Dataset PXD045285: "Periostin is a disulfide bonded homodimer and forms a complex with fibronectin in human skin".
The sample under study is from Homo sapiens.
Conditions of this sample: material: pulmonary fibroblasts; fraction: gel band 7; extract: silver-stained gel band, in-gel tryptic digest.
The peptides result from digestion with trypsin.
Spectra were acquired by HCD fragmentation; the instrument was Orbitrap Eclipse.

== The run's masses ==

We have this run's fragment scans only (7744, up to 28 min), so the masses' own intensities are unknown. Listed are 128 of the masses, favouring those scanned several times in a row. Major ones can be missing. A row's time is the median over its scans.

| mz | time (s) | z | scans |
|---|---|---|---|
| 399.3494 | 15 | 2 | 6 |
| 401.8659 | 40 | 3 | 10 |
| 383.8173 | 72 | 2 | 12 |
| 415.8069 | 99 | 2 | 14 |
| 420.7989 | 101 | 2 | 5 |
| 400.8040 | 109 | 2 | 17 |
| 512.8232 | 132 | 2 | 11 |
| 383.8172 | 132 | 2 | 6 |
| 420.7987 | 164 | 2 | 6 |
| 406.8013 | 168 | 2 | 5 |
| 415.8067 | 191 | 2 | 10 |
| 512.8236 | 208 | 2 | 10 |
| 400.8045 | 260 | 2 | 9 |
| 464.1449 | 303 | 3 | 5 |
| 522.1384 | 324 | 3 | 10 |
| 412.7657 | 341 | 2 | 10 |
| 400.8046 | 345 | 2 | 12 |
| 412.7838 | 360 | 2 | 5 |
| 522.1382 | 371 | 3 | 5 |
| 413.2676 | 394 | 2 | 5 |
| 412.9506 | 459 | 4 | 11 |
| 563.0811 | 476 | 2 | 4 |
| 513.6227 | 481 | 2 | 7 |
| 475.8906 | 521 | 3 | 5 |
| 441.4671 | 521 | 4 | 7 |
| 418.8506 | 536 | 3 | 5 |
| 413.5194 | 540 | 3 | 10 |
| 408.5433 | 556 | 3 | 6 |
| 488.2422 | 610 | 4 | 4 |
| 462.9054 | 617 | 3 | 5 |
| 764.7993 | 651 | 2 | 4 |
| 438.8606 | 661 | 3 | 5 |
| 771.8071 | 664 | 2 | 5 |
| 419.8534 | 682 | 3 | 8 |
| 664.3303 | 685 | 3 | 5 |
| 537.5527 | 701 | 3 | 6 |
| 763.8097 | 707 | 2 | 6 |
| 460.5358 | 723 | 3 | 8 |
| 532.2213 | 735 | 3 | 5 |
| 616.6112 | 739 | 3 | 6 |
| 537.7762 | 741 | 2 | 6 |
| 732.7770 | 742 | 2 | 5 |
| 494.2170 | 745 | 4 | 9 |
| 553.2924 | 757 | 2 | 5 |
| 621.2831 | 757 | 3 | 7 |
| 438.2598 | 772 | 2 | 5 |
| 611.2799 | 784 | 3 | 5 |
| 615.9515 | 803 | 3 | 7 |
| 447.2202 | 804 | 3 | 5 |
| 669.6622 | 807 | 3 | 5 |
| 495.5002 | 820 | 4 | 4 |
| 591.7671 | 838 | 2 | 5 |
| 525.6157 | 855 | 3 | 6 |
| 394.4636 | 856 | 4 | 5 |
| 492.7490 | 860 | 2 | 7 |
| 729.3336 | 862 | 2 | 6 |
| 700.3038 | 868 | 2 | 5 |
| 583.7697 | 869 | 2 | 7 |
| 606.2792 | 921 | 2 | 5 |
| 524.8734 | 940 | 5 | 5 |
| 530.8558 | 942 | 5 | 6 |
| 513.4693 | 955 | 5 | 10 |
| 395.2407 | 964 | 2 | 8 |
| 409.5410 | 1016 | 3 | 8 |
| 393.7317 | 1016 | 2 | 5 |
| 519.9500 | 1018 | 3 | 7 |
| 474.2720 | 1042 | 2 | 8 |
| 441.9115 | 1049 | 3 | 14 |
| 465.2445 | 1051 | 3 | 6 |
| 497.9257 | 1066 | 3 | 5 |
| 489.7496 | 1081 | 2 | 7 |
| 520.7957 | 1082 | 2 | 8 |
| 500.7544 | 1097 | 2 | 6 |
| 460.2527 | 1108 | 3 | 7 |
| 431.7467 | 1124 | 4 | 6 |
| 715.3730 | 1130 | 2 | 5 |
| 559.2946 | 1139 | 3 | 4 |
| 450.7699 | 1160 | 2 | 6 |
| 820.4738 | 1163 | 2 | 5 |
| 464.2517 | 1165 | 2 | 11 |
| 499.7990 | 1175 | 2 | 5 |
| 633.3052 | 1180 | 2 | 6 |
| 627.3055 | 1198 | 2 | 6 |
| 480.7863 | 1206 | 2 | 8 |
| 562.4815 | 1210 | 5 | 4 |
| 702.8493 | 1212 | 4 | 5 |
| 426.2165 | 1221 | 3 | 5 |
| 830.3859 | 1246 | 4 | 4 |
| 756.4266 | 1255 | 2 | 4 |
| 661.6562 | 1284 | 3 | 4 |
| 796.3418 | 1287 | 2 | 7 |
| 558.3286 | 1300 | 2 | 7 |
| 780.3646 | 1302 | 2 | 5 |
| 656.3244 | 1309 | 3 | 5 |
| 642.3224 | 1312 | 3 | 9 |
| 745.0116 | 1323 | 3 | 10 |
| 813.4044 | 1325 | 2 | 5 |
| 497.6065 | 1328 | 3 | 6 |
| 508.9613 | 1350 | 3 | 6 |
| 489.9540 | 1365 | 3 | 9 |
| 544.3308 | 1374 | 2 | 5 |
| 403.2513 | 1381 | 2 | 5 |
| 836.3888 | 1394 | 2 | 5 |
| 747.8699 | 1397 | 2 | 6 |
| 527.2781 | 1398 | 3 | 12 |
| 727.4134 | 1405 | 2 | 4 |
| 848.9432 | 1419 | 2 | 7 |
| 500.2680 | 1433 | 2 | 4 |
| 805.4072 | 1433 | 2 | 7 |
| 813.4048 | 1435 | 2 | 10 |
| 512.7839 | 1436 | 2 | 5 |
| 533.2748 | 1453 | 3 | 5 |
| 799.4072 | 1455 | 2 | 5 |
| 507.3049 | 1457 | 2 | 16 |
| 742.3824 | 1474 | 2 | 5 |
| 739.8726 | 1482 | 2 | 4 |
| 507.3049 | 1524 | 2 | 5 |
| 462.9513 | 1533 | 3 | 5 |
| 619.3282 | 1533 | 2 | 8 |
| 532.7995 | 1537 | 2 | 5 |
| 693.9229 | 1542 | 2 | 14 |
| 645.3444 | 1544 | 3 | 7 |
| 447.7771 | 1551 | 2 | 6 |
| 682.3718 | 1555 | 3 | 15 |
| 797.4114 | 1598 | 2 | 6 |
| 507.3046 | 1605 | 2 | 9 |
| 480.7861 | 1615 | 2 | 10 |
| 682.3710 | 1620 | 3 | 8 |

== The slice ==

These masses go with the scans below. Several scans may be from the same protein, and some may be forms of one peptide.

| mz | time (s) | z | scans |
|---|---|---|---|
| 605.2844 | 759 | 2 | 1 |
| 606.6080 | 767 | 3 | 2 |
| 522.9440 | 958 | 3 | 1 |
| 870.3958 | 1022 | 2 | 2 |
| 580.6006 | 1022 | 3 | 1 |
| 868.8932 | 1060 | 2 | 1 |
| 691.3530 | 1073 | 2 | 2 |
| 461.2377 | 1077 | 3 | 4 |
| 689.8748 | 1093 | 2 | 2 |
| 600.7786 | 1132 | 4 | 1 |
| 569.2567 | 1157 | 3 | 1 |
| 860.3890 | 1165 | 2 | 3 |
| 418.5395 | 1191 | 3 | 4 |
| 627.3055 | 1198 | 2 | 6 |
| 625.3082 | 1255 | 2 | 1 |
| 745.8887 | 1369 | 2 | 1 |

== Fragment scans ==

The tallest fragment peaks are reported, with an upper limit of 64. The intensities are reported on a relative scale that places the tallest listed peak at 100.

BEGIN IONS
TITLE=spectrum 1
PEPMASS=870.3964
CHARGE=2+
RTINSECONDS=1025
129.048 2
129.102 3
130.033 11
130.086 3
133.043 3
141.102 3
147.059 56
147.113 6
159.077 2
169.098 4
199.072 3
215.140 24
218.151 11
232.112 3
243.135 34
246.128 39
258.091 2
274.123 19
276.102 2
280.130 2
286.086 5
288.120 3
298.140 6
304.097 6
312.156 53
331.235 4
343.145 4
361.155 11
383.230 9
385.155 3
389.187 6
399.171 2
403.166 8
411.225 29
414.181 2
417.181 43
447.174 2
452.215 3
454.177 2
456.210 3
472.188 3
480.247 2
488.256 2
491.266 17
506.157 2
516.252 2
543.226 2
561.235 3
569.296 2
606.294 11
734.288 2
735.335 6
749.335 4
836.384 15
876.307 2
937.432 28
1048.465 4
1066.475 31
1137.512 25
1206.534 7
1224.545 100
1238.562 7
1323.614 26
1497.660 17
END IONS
Assignment: IEC(+71.04)VSAETTEDC(+57.02)IAK, probability 0.90
Source protein: Serotransferrin (TF, P02787)
Peak assignments:
147.113  y1
218.151  y2
331.235  y3
491.266  y4
606.294  y5
735.335  y6
836.384  y7
937.432  y8
1066.475  y9
1137.512  y10
1224.545  y11
1323.614  y12
1497.660  y13
749.335  y13++
243.135  b2
417.181  b3
516.252  b4
129.102  y1-H2O
130.086  y1-NH3
1048.465  y9-H2O
1206.534  y11-H2O
399.171  b3-H2O
215.140  a2
389.187  a3
488.256  a4
159.077  int SA
246.128  int C(+71.04)V-CO
274.123  int C(+71.04)V
276.102  int EC(+71.04)-CO
286.086  int EC(+71.04)-H2O
288.120  int SAE
304.097  int EC(+71.04)
343.145  int C(+71.04)VS-H2O
361.155  int C(+71.04)VS
385.155  int EC(+71.04)V-H2O
403.166  int EC(+71.04)V
447.174  int TTED
506.157  int TEDC(+57.02)
133.043  immonium C(cam)

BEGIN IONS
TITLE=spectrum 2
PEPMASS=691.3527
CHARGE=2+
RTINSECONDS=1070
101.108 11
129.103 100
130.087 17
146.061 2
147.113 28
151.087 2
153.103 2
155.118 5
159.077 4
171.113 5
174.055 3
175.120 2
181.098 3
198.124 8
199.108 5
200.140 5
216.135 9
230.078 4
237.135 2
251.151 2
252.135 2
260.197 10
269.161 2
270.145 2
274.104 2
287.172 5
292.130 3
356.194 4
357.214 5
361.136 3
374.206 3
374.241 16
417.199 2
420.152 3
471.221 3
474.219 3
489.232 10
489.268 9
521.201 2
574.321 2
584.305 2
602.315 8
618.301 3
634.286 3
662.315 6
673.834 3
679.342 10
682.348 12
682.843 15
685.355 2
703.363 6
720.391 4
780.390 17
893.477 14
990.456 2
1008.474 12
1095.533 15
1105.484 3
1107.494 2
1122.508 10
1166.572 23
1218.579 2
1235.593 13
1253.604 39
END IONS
Assignment: KSASDLTW(+3.99)DNLK, probability 0.90
Source protein: Serotransferrin (TF, P02787)
Peak assignments:
147.113  y1
260.197  y2
374.241  y3
489.268  y4
679.342  y5
780.390  y6
893.477  y7
1095.533  y9
1166.572  y10
1253.604  y11
216.135  b2
287.172  b3
374.206  b4
489.232  b5
602.315  b6
703.363  b7
1008.474  b9
1122.508  b10
1235.593  b11
618.301  b11++
129.103  y1-H2O
130.087  y1-NH3
357.214  y3-NH3
662.315  y5-NH3
198.124  b2-H2O
199.108  b2-NH3
269.161  b3-H2O
270.145  b3-NH3
356.194  b4-H2O
471.221  b5-H2O
584.305  b6-H2O
685.355  b7-H2O
990.456  b9-H2O
1105.484  b10-NH3
101.108  a1
574.321  a6
682.348  prec-H2O++
682.843  prec-NH3++
159.077  int SA
230.078  int DN
274.104  int ASD
292.130  int TW(+3.99)
361.136  int SASD
417.199  int SDLT
420.152  int W(+3.99)DN
521.201  int TW(+3.99)DN

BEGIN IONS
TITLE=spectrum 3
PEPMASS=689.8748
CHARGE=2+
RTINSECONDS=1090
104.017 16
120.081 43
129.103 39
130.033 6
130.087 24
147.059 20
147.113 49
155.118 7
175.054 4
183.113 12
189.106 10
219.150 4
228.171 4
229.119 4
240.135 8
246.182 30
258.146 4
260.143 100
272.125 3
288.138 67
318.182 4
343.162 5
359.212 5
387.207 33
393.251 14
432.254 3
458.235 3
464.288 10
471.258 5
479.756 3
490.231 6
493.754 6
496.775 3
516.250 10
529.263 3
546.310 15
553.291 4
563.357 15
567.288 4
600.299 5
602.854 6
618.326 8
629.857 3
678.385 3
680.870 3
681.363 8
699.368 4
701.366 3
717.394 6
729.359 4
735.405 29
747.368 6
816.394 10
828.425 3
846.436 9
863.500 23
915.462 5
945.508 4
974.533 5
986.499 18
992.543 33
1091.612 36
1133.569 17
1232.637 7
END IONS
Assignment: C(+71.04)LVEKGDVAFVK, probability 0.90
Source protein: Serotransferrin (TF, P02787)
Peak assignments:
147.113  y1
246.182  y2
393.251  y3
464.288  y4
563.357  y5
678.385  y6
735.405  y7
863.500  y8
432.254  y8++
992.543  y9
496.775  y9++
1091.612  y10
546.310  y10++
602.854  y11++
288.138  b2
387.207  b3
516.250  b4
701.366  b6
816.394  b7
915.462  b8
458.235  b8++
986.499  b9
493.754  b9++
1133.569  b10
567.288  b10++
1232.637  b11
129.103  y1-H2O
130.087  y1-NH3
228.171  y2-H2O
717.394  y7-H2O
974.533  y9-H2O
147.059  a1
260.143  a2
359.212  a3
680.870  prec-H2O++
681.363  prec-NH3++
229.119  int VE
240.135  int EK-H2O
258.146  int EK
272.125  int GDV
318.182  int VAF
343.162  int GDVA
120.081  immonium F

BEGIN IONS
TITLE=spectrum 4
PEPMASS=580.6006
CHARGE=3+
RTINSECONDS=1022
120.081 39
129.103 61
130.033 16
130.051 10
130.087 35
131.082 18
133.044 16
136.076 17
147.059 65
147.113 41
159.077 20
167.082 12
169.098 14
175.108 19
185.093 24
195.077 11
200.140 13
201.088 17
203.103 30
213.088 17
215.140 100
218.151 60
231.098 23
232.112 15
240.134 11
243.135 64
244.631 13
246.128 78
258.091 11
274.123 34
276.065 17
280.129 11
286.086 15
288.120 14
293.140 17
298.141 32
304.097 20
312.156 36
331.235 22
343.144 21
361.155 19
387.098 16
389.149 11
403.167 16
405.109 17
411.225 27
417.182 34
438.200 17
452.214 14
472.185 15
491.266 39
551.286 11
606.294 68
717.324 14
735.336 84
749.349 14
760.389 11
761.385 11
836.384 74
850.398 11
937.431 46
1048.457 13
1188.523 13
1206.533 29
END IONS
The same neutral mass as scan 1, in a different charge state and at about the same time. Recurring here: scan 1's y1, y2, y3, y4, y5, y6, y7 and y8.
Assignment: IEC(+71.04)VSAETTEDC(+57.02)IAK, probability 0.90
Source protein: Serotransferrin (TF, P02787)
Peak assignments:
147.113  y1
218.151  y2
331.235  y3
491.266  y4
606.294  y5
735.336  y6
836.384  y7
937.431  y8
243.135  b2
417.182  b3
129.103  y1-H2O
130.087  y1-NH3
200.140  y2-H2O
717.324  y6-H2O
1048.457  y9-H2O
1206.533  y11-H2O
215.140  a2
131.082  int SA-CO
159.077  int SA
175.108  int TT-CO
185.093  int TT-H2O
201.088  int AE
203.103  int TT
213.088  int ET-H2O
231.098  int ET
246.128  int C(+71.04)V-CO
274.123  int C(+71.04)V
276.065  int DC(+57.02)
286.086  int EC(+71.04)-H2O
288.120  int SAE
304.097  int EC(+71.04)
343.144  int C(+71.04)VS-H2O
361.155  int C(+71.04)VS
387.098  int EDC(+57.02)-H2O
389.149  int DC(+57.02)I
403.167  int EC(+71.04)V
405.109  int EDC(+57.02)
133.044  immonium C(cam)

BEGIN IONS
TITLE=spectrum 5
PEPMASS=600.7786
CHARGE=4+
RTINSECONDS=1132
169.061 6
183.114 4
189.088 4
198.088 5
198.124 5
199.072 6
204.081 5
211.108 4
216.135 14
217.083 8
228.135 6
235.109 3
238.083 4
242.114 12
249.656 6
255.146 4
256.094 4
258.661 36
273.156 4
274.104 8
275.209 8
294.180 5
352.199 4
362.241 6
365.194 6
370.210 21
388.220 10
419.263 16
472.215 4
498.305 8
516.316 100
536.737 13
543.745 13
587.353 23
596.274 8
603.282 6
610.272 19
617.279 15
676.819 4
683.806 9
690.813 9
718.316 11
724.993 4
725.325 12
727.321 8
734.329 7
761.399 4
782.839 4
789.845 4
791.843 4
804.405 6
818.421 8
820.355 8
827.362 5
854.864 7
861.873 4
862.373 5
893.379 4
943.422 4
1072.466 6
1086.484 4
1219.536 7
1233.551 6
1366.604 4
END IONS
Assignment: INHC(+57.02)RFDEFFSEGC(+71.04)APGSKK, probability 0.90
Source protein: Serotransferrin (TF, P02787)
Peak assignments:
275.209  y2
362.241  y3
419.263  y4
516.316  y5
258.661  y5++
587.353  y6
294.180  y6++
761.399  y7
818.421  y8
724.993  y18+++
228.135  b2
365.194  b3
943.422  b7
472.215  b7++
1072.466  b8
536.737  b8++
1219.536  b9
610.272  b9++
1366.604  b10
683.806  b10++
727.321  b11++
791.843  b12++
820.355  b13++
498.305  y5-H2O
249.656  y5-H2O++
211.108  b2-NH3
718.316  b11-H2O++
782.839  b12-H2O++
596.274  prec-H2O++++
189.088  int SE-CO
198.124  int SK-H2O
199.072  int SE-H2O
216.135  int SK
217.083  int SE
235.109  int FS
242.114  int PGS
255.146  int GSK-H2O
256.094  int SEG-H2O
273.156  int GSK
274.104  int SEG
370.210  int PGSK

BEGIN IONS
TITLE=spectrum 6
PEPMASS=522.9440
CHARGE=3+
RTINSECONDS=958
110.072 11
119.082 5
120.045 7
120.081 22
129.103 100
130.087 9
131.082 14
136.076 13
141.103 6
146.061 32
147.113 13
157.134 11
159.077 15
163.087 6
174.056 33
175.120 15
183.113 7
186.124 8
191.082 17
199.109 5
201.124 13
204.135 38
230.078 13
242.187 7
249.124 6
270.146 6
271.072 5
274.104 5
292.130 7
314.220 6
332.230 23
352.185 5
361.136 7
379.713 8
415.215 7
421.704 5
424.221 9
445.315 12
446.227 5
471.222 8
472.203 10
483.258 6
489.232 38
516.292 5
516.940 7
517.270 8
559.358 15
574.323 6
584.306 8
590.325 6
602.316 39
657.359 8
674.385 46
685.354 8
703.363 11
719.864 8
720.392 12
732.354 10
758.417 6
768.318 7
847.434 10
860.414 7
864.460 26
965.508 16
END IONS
Against scan 2, the neutral mass is about 185.12 Da heavier. Shared peaks include that scan's b5, b6, b7 and y1. Moved by the same mass: scan 2's y2 to 445.315 (y4 here), y3 to 559.358 (y5 here), y4 to 674.385 (y6 here), y5 to 864.460 (y7 here), y6 to 965.508 (y8 here).
Assignment: KSASDLTW(+3.99)DNLKGK, probability 0.90
Source protein: Serotransferrin (TF, P02787)
Peak assignments:
147.113  y1
204.135  y2
332.230  y3
445.315  y4
559.358  y5
674.385  y6
864.460  y7
965.508  y8
483.258  y8++
719.864  y13++
489.232  b5
602.316  b6
703.363  b7
352.185  b7++
129.103  y1-H2O
130.087  y1-NH3
186.124  y2-H2O
314.220  y3-H2O
657.359  y6-NH3
847.434  y7-NH3
424.221  y7-NH3++
199.109  b2-NH3
270.146  b3-NH3
471.222  b5-H2O
472.203  b5-NH3
584.306  b6-H2O
685.354  b7-H2O
574.323  a6
516.940  prec-H2O+++
517.270  prec-NH3+++
131.082  int SA-CO
159.077  int SA
230.078  int DN
242.187  int LK
274.104  int ASD
292.130  int TW(+3.99)
361.136  int SASD

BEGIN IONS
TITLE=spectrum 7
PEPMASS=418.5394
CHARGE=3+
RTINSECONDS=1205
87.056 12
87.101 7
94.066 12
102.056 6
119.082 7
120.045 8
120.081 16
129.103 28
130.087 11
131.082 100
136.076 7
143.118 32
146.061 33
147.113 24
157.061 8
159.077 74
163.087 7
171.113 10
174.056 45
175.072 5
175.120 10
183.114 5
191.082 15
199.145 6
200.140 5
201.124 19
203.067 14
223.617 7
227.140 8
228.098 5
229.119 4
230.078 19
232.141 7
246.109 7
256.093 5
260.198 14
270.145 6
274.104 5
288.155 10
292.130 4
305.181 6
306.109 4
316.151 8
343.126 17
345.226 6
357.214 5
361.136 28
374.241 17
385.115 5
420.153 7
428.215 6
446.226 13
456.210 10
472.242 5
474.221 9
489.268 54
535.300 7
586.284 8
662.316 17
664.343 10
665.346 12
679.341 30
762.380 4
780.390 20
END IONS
Relative to scan 2, this peptide measures about 128.09 Da lighter. Shared peaks include that scan's y1, y2, y3, y4, y5 and y6. Shifted by that mass: scan 2's b3 to 159.077 (b2 here), b4 to 246.109 (b3 here), b5 to 361.136 (b4 here), b6 to 474.221 (b5 here).
Assignment: SASDLTW(+3.99)DNLK, probability 0.90
Source protein: Serotransferrin (TF, P02787)
Peak assignments:
147.113  y1
260.198  y2
374.241  y3
489.268  y4
679.341  y5
780.390  y6
159.077  b2
246.109  b3
361.136  b4
474.221  b5
129.103  y1-H2O
130.087  y1-NH3
357.214  y3-NH3
472.242  y4-NH3
662.316  y5-NH3
762.380  y6-H2O
228.098  b3-H2O
343.126  b4-H2O
456.210  b5-H2O
131.082  a2
446.226  a5
175.072  int SD-CO
201.124  int DL-CO
203.067  int SD
229.119  int DL
230.078  int DN
256.093  int ASD-H2O
274.104  int ASD
292.130  int TW(+3.99)
306.109  int W(+3.99)D
316.151  int SDL
420.153  int W(+3.99)DN
87.056  immonium N

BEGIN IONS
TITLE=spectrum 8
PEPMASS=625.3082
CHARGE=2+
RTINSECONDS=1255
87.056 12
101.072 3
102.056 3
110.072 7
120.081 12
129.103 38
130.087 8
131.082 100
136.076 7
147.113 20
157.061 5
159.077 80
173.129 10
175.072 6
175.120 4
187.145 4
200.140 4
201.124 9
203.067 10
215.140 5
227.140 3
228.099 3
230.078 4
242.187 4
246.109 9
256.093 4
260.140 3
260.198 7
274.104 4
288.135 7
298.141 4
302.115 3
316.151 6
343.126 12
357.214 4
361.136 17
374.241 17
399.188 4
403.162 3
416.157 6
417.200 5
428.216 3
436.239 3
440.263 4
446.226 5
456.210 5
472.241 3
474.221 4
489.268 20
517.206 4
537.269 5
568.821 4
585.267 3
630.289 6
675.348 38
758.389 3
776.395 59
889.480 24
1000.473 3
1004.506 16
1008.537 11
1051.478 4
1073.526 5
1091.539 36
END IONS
Compared with scan 7, this peptide measures about 3.99 Da lighter. Shared peaks include scan 7's b2, b3, b4, b5, y1, y2, y3 and y4. Moved by the same mass: that scan's y5 to 675.348, y6 to 776.395.
Assignment: SASDLTWDNLK, probability 0.99
Source protein: Serotransferrin (TF, P02787)
Peak assignments:
147.113  y1
260.198  y2
374.241  y3
489.268  y4
675.348  y5
776.395  y6
889.480  y7
1004.506  y8
1091.539  y9
159.077  b2
246.109  b3
361.136  b4
474.221  b5
129.103  y1-H2O
130.087  y1-NH3
242.187  y2-H2O
357.214  y3-NH3
472.241  y4-NH3
758.389  y6-H2O
436.239  y7-H2O++
1073.526  y9-H2O
537.269  y9-H2O++
228.099  b3-H2O
343.126  b4-H2O
456.210  b5-H2O
131.082  a2
446.226  a5
175.072  int SD-CO
187.145  int LT-CO
203.067  int SD
215.140  int LT
230.078  int DN
256.093  int ASD-H2O
260.140  int TW-CO
274.104  int ASD
288.135  int TW
298.141  int SDL-H2O
302.115  int WD
316.151  int SDL
403.162  int TWD
416.157  int WDN
417.200  int SDLT
517.206  int TWDN
87.056  immonium N

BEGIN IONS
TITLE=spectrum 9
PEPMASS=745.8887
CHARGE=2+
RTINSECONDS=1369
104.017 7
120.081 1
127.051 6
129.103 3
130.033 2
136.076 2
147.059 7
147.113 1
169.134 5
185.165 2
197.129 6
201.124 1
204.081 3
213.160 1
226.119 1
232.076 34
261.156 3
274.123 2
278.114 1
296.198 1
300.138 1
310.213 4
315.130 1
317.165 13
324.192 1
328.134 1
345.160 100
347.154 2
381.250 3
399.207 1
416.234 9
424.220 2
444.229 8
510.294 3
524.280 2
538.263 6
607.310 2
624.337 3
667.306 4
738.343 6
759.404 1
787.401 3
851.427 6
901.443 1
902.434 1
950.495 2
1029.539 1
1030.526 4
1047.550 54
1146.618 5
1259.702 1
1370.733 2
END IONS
Assignment: C(+71.04)GLVPVLAENYNK, probability 0.70; alternatively something unlisted, probability 0.30
Source protein: Serotransferrin (TF, P02787), if the peptide is right
Peak assignments:
147.113  y1
261.156  y2
424.220  y3
538.263  y4
667.306  y5
738.343  y6
851.427  y7
950.495  y8
1047.550  y9
524.280  y9++
1146.618  y10
1259.702  y11
232.076  b2
345.160  b3
444.229  b4
129.103  y1-H2O
1029.539  y9-H2O
1030.526  y9-NH3
147.059  a1
204.081  a2
317.165  a3
416.234  a4
169.134  int VP-CO
185.165  int LV-CO
197.129  int VP
213.160  int LV
278.114  int NY
296.198  int VPV
310.213  int LVP
315.130  int AEN
381.250  int PVLA
510.294  int PVLAE
624.337  int PVLAEN
136.076  immonium Y

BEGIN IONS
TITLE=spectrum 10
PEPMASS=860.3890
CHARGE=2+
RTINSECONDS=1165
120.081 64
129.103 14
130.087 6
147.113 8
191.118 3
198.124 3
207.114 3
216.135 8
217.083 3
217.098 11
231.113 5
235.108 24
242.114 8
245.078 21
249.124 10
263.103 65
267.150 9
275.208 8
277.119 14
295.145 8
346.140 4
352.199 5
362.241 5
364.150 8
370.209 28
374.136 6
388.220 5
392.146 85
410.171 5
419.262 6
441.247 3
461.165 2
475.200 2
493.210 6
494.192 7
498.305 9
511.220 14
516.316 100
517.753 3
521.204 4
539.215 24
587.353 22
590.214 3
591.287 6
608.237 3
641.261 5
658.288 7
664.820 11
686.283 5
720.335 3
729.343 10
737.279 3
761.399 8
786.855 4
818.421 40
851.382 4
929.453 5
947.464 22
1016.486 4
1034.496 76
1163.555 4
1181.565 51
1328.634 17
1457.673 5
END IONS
Against scan 5, the neutral mass is about 680.32 Da lighter. The peaks in common include that scan's y2, y3, y4, y5, y6, y7 and y8. Moved by the same mass: scan 5's b7 to 263.103 (b2 here), b8 to 392.146 (b3 here), b9 to 539.215 (b4 here), b10 to 686.283 (b5 here).
Assignment: FDEFFSEGC(+71.04)APGSKK, probability 0.90
Source protein: Serotransferrin (TF, P02787)
Peak assignments:
147.113  y1
275.208  y2
362.241  y3
419.262  y4
516.316  y5
587.353  y6
761.399  y7
818.421  y8
947.464  y9
1034.496  y10
517.753  y10++
1181.565  y11
591.287  y11++
1328.634  y12
664.820  y12++
1457.673  y13
729.343  y13++
786.855  y14++
263.103  b2
392.146  b3
539.215  b4
686.283  b5
129.103  y1-H2O
130.087  y1-NH3
498.305  y5-H2O
929.453  y9-H2O
1016.486  y10-H2O
1163.555  y11-H2O
720.335  y13-H2O++
374.136  b3-H2O
521.204  b4-H2O
235.108  a2
364.150  a3
511.220  a4
658.288  a5
851.382  prec-H2O++
198.124  int SK-H2O
216.135  int SK
217.083  int SE
242.114  int PGS
245.078  int DE
249.124  int EF-CO
267.150  int FF-CO
277.119  int EF
295.145  int FF
370.209  int PGSK
120.081  immonium F

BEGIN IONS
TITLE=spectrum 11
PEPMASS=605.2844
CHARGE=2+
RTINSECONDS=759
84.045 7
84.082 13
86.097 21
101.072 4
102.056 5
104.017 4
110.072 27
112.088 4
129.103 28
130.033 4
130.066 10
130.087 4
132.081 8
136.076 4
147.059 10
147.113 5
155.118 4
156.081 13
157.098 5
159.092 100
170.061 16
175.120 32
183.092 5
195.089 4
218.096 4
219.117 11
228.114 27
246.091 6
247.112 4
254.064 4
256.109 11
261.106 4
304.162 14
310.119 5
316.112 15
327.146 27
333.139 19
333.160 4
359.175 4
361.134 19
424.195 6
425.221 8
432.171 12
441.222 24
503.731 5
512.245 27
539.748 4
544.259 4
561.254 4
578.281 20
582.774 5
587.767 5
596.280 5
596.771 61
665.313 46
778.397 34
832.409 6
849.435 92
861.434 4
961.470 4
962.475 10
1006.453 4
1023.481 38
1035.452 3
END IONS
Assignment: WC(+71.04)ALSHHER, probability 0.90
Source protein: Serotransferrin (TF, P02787)
Peak assignments:
175.120  y1
304.162  y2
441.222  y3
578.281  y4
665.313  y5
333.160  y5++
778.397  y6
849.435  y7
425.221  y7++
1023.481  y8
512.245  y8++
361.134  b2
432.171  b3
1035.452  b8
424.195  y3-NH3
561.254  y4-NH3
832.409  y7-NH3
1006.453  y8-NH3
503.731  y8-NH3++
333.139  a2
596.280  prec-H2O++
596.771  prec-NH3++
218.096  int C(+71.04)A-CO
246.091  int C(+71.04)A
359.175  int C(+71.04)AL
84.045  immonium E-H2O
86.097  immonium L/I
102.056  immonium E
110.072  immonium H
112.088  immonium R-NH3
159.092  immonium W

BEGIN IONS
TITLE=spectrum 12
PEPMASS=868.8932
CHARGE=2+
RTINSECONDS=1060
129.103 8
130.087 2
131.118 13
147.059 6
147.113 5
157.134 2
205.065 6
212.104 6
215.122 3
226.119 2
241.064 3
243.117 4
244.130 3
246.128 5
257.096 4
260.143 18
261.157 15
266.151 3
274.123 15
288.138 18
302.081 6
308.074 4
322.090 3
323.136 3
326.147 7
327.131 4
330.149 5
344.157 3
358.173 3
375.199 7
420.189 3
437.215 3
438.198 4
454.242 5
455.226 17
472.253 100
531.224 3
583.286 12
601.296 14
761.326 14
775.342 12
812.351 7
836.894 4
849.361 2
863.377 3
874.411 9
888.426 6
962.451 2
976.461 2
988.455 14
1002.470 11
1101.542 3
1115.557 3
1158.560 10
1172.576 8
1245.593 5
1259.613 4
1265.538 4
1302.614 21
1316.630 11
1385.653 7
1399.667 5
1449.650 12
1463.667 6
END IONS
Assignment: LC(+57.02)M(+15.99)GSGLNLC(+71.04)EPNNK, probability 0.90
Source protein: Serotransferrin (TF, P02787)
Peak assignments:
147.113  y1
261.157  y2
375.199  y3
472.253  y4
601.296  y5
775.342  y6
888.426  y7
1002.470  y8
1115.557  y9
1172.576  y10
1259.613  y11
1316.630  y12
1463.667  y13
812.351  y14++
274.123  b2
849.361  b8
962.451  b9
1265.538  b11
129.103  y1-H2O
130.087  y1-NH3
244.130  y2-NH3
358.173  y3-NH3
454.242  y4-H2O
455.226  y4-NH3
583.286  y5-H2O
1399.667  y13-CH4SO
246.128  a2
836.894  prec-CH4SO++
205.065  int M(+15.99)G
212.104  int PN
260.143  int LC(+71.04)-CO
288.138  int LC(+71.04)
308.074  int C(+57.02)M(+15.99)
326.147  int PNN
531.224  int NLC(+71.04)E

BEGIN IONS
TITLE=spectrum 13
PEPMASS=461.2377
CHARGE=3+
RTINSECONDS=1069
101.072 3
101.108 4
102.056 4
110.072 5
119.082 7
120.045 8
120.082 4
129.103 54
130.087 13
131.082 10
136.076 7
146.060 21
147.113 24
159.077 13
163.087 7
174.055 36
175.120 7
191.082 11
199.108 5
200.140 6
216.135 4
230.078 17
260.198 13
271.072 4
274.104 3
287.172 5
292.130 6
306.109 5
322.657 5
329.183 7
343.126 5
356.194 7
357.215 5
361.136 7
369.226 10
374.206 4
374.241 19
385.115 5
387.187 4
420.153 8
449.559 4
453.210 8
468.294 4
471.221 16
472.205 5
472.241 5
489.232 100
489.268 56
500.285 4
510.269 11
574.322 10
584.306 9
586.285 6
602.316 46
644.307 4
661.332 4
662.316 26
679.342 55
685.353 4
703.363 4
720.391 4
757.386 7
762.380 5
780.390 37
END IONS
Same neutral mass as scan 2, at another charge and at about the same time. Recurring here: that scan's b6, b7, y1, y2, y3, y4, y5 and y6.
Assignment: KSASDLTW(+3.99)DNLK, probability 0.90
Source protein: Serotransferrin (TF, P02787)
Peak assignments:
147.113  y1
260.198  y2
374.241  y3
489.268  y4
679.342  y5
780.390  y6
216.135  b2
287.172  b3
374.206  b4
489.232  b5
602.316  b6
703.363  b7
129.103  y1-H2O
130.087  y1-NH3
357.215  y3-NH3
472.241  y4-NH3
661.332  y5-H2O
662.316  y5-NH3
762.380  y6-H2O
199.108  b2-NH3
356.194  b4-H2O
471.221  b5-H2O
472.205  b5-NH3
584.306  b6-H2O
685.353  b7-H2O
101.108  a1
574.322  a6
131.082  int SA-CO
159.077  int SA
230.078  int DN
274.104  int ASD
292.130  int TW(+3.99)
306.109  int W(+3.99)D
361.136  int SASD
387.187  int ASDL
420.153  int W(+3.99)DN

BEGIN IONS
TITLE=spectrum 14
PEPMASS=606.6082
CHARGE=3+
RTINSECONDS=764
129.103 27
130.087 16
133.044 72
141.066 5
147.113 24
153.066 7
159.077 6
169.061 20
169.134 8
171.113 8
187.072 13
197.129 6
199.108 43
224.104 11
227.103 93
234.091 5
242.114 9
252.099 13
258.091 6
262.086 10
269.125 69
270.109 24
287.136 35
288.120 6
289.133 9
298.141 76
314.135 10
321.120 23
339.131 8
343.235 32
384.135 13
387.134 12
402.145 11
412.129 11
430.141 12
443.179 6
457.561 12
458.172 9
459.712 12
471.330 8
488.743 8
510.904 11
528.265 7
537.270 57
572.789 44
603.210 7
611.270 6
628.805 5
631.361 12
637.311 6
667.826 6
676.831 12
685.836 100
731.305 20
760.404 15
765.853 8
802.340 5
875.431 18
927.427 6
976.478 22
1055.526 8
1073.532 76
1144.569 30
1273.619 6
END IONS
Assignment: EGTC(+57.02)PEAPTDEC(+57.02)KPVK, probability 0.99
Source protein: Serotransferrin (TF, P02787)
Peak assignments:
147.113  y1
343.235  y3
471.330  y4
631.361  y5
760.404  y6
875.431  y7
976.478  y8
488.743  y8++
1073.532  y9
537.270  y9++
1144.569  y10
572.789  y10++
1273.619  y11
637.311  y11++
685.836  y12++
765.853  y13++
510.904  y13+++
187.072  b2
288.120  b3
129.103  y1-H2O
130.087  y1-NH3
1055.526  y9-H2O
528.265  y9-H2O++
676.831  y12-H2O++
169.061  b2-H2O
270.109  b3-H2O
430.141  b4-H2O
159.077  a2
169.134  int PV-CO
171.113  int PT-CO
197.129  int PV
199.108  int PT
227.103  int PE
234.091  int TC(+57.02)-CO
258.091  int C(+57.02)P
262.086  int TC(+57.02)
289.133  int C(+57.02)K
298.141  int PEA
314.135  int PTD
387.134  int C(+57.02)PE
443.179  int PTDE
458.172  int C(+57.02)PEA
603.210  int PTDEC(+57.02)
611.270  int PEAPTD
731.305  int PTDEC(+57.02)K
133.044  immonium C(cam)

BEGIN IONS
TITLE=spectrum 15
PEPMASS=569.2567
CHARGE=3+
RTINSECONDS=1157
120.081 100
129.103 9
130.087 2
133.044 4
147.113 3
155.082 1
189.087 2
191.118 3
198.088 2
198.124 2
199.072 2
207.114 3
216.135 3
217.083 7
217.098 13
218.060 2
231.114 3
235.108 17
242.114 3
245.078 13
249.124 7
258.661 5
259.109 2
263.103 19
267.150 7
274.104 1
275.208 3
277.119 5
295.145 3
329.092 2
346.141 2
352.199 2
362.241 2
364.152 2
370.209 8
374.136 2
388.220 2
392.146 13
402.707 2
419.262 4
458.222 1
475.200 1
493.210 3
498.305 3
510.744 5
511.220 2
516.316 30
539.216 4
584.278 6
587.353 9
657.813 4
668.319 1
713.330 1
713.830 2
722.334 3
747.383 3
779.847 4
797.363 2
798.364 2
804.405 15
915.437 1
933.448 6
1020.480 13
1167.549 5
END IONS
Against scan 10, the neutral mass is about 14.02 Da lighter. Recurring here: scan 10's b3, b4, y1, y2, y3, y4, y5 and y6. Moved by the same mass, divided by the ion's charge: that scan's y7 to 747.383, y8 to 804.405, y9 to 933.448, y10 to 1020.480, y10++ to 510.744.
Assignment: FDEFFSEGC(+57.02)APGSKK, probability 0.99
Source protein: Serotransferrin (TF, P02787)
Peak assignments:
147.113  y1
275.208  y2
362.241  y3
419.262  y4
516.316  y5
258.661  y5++
587.353  y6
747.383  y7
804.405  y8
402.707  y8++
933.448  y9
1020.480  y10
510.744  y10++
1167.549  y11
584.278  y11++
657.813  y12++
722.334  y13++
779.847  y14++
263.103  b2
392.146  b3
539.216  b4
129.103  y1-H2O
130.087  y1-NH3
498.305  y5-H2O
915.437  y9-H2O
458.222  y9-H2O++
713.330  y13-H2O++
374.136  b3-H2O
235.108  a2
364.152  a3
511.220  a4
155.082  int PG
189.087  int SE-CO
198.124  int SK-H2O
199.072  int SE-H2O
216.135  int SK
217.083  int SE
218.060  int GC(+57.02)
242.114  int PGS
245.078  int DE
249.124  int EF-CO
259.109  int EF-H2O
267.150  int FF-CO
274.104  int SEG
277.119  int EF
295.145  int FF
370.209  int PGSK
120.081  immonium F
133.044  immonium C(cam)
713.830  y13-H2O++ 13C

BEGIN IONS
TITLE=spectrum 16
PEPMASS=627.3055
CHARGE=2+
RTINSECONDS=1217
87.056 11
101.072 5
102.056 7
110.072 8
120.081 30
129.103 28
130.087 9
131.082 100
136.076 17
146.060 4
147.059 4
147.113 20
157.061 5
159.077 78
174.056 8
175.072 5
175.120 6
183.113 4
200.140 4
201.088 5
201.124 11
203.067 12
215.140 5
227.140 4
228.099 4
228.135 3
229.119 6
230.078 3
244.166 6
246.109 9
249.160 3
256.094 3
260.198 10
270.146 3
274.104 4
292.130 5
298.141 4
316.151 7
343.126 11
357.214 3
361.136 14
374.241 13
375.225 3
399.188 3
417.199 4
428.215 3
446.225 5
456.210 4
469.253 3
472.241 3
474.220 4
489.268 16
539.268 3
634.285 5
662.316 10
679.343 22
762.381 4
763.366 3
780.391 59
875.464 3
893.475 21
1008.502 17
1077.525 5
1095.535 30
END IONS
The same neutral mass as scan 7, at another charge and at about the same time. Recurring here: that scan's b4, b5, y1, y2, y3, y4, y5 and y6.
Assignment: SASDLTW(+3.99)DNLK, probability 0.90
Source protein: Serotransferrin (TF, P02787)
Peak assignments:
147.113  y1
260.198  y2
374.241  y3
489.268  y4
679.343  y5
780.391  y6
893.475  y7
1008.502  y8
1095.535  y9
159.077  b2
246.109  b3
361.136  b4
474.220  b5
129.103  y1-H2O
130.087  y1-NH3
357.214  y3-NH3
472.241  y4-NH3
662.316  y5-NH3
762.381  y6-H2O
763.366  y6-NH3
875.464  y7-H2O
1077.525  y9-H2O
539.268  y9-H2O++
228.099  b3-H2O
343.126  b4-H2O
456.210  b5-H2O
131.082  a2
446.225  a5
175.072  int SD-CO
200.140  int NL-CO
201.124  int DL-CO
203.067  int SD
215.140  int LT
228.135  int NL
229.119  int DL
230.078  int DN
256.094  int ASD-H2O
274.104  int ASD
292.130  int TW(+3.99)
298.141  int SDL-H2O
316.151  int SDL
417.199  int SDLT
87.056  immonium N

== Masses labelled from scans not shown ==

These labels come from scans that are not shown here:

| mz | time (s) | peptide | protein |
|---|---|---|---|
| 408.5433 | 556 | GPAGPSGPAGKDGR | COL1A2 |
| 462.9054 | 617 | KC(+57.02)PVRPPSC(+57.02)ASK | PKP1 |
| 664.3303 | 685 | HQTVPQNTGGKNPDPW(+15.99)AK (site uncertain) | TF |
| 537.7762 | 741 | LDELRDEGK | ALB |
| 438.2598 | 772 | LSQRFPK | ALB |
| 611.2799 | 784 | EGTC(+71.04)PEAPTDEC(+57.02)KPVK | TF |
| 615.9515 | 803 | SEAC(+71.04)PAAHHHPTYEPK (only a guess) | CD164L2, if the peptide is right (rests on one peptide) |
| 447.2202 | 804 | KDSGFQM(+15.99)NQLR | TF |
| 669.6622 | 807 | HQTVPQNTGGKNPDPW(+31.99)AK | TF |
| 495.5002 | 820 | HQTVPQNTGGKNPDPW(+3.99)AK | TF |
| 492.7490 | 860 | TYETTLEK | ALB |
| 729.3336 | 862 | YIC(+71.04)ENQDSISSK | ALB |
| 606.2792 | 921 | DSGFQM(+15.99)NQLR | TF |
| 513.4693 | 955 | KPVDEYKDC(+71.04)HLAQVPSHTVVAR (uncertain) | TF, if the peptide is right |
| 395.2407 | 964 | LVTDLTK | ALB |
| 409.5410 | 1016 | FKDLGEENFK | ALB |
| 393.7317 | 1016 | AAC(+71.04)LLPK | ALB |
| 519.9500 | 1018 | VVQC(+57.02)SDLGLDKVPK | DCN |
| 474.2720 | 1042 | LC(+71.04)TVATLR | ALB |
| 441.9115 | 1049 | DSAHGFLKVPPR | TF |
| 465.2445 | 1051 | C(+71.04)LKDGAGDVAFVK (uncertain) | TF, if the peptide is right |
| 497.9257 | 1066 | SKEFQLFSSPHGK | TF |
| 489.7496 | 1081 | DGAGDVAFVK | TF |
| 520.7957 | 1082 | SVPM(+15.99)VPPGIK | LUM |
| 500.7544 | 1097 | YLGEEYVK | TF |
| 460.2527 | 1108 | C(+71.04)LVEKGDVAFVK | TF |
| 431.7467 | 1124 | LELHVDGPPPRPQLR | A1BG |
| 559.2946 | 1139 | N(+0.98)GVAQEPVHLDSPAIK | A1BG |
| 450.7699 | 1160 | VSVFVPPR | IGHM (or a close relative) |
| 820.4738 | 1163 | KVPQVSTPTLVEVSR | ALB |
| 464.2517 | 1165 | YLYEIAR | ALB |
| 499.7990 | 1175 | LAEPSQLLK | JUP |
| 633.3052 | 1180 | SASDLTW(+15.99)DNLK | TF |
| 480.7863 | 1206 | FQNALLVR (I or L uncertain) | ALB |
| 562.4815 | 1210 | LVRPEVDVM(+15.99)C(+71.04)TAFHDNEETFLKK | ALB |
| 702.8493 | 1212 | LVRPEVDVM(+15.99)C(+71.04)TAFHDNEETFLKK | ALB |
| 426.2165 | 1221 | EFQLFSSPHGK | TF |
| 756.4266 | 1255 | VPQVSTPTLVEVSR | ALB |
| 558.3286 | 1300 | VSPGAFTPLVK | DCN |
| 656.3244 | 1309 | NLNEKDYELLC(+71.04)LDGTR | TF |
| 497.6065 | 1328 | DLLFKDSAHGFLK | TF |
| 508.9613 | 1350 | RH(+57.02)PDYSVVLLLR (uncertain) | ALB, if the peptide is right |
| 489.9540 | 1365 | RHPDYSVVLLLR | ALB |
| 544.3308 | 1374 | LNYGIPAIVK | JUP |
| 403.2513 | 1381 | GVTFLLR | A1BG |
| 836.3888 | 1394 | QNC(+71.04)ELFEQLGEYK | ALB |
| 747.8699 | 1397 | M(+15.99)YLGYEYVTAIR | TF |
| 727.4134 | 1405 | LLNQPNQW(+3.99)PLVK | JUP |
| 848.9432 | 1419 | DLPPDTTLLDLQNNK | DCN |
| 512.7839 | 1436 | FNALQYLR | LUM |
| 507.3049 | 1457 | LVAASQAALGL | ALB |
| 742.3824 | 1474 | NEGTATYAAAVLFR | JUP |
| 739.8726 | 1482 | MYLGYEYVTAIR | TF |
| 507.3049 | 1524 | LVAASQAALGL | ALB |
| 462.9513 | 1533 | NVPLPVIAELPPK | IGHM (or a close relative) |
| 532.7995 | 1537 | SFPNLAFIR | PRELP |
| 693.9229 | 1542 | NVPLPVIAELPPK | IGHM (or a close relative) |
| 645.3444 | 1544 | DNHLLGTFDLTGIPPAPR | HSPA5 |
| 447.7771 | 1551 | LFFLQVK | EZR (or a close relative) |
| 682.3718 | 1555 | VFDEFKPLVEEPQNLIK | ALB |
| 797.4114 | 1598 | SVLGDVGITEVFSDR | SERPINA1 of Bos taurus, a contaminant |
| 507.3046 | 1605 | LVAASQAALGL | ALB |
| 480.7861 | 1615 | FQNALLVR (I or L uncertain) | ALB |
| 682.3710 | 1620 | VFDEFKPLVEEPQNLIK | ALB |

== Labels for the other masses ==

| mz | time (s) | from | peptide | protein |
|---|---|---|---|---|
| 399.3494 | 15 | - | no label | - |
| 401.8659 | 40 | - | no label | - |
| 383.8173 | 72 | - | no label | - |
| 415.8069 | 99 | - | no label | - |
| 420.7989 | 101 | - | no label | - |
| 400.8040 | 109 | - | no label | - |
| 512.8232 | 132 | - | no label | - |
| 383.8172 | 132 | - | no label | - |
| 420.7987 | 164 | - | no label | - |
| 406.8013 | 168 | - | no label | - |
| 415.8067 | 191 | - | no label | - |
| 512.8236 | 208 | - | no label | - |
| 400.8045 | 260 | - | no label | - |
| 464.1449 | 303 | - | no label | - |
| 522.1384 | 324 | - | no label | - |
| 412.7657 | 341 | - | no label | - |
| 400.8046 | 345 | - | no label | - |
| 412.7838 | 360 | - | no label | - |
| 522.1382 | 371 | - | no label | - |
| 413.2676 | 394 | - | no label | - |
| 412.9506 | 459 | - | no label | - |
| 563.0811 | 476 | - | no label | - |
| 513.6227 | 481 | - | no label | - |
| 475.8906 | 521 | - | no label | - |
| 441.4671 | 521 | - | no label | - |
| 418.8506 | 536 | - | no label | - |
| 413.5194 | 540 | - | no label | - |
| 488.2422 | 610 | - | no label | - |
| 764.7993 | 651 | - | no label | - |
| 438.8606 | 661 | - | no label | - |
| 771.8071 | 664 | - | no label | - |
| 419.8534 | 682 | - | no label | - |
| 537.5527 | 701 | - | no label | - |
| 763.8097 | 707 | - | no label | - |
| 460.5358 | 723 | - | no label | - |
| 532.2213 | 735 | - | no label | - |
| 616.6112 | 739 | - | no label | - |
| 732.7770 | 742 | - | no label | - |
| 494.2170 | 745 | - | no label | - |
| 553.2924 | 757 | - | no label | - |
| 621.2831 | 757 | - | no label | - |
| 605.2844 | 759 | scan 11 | WC(+71.04)ALSHHER | TF |
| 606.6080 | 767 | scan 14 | EGTC(+57.02)PEAPTDEC(+57.02)KPVK | TF |
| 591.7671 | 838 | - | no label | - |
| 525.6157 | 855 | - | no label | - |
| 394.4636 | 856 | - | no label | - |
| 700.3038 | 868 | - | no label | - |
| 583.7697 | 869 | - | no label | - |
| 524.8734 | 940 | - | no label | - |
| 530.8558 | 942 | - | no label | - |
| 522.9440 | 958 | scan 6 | KSASDLTW(+3.99)DNLKGK | TF |
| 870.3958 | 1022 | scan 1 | IEC(+71.04)VSAETTEDC(+57.02)IAK | TF |
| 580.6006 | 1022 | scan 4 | IEC(+71.04)VSAETTEDC(+57.02)IAK | TF |
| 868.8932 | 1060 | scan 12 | LC(+57.02)M(+15.99)GSGLNLC(+71.04)EPNNK | TF |
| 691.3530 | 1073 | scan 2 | KSASDLTW(+3.99)DNLK | TF |
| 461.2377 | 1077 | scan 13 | KSASDLTW(+3.99)DNLK | TF |
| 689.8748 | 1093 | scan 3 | C(+71.04)LVEKGDVAFVK | TF |
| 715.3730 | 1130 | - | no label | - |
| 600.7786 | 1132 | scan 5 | INHC(+57.02)RFDEFFSEGC(+71.04)APGSKK | TF |
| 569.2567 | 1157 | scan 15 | FDEFFSEGC(+57.02)APGSKK | TF |
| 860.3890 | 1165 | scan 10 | FDEFFSEGC(+71.04)APGSKK | TF |
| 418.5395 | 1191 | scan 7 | SASDLTW(+3.99)DNLK | TF |
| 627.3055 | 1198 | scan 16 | SASDLTW(+3.99)DNLK | TF |
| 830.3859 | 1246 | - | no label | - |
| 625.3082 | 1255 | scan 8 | SASDLTWDNLK | TF |
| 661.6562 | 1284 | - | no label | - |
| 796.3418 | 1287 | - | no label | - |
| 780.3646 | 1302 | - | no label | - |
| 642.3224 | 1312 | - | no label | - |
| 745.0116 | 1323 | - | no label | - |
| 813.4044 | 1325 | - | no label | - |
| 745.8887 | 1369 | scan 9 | C(+71.04)GLVPVLAENYNK (uncertain) | TF, if the peptide is right |
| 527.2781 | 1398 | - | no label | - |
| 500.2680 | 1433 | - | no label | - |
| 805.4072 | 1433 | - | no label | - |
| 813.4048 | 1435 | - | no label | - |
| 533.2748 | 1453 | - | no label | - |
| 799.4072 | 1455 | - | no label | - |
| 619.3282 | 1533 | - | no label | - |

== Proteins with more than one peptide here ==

- Scans 1, 2, 3, 4, 5, 6, 7, 8, 10, 11, 12, 13, 14, 15 and 16: 10 peptides of Serotransferrin (TF, P02787). These scans cover residues 347-371, 385-399, 453-466, 490-509, 516-530 and 542-553 of its 698 residues. Scan 9 may belong here too.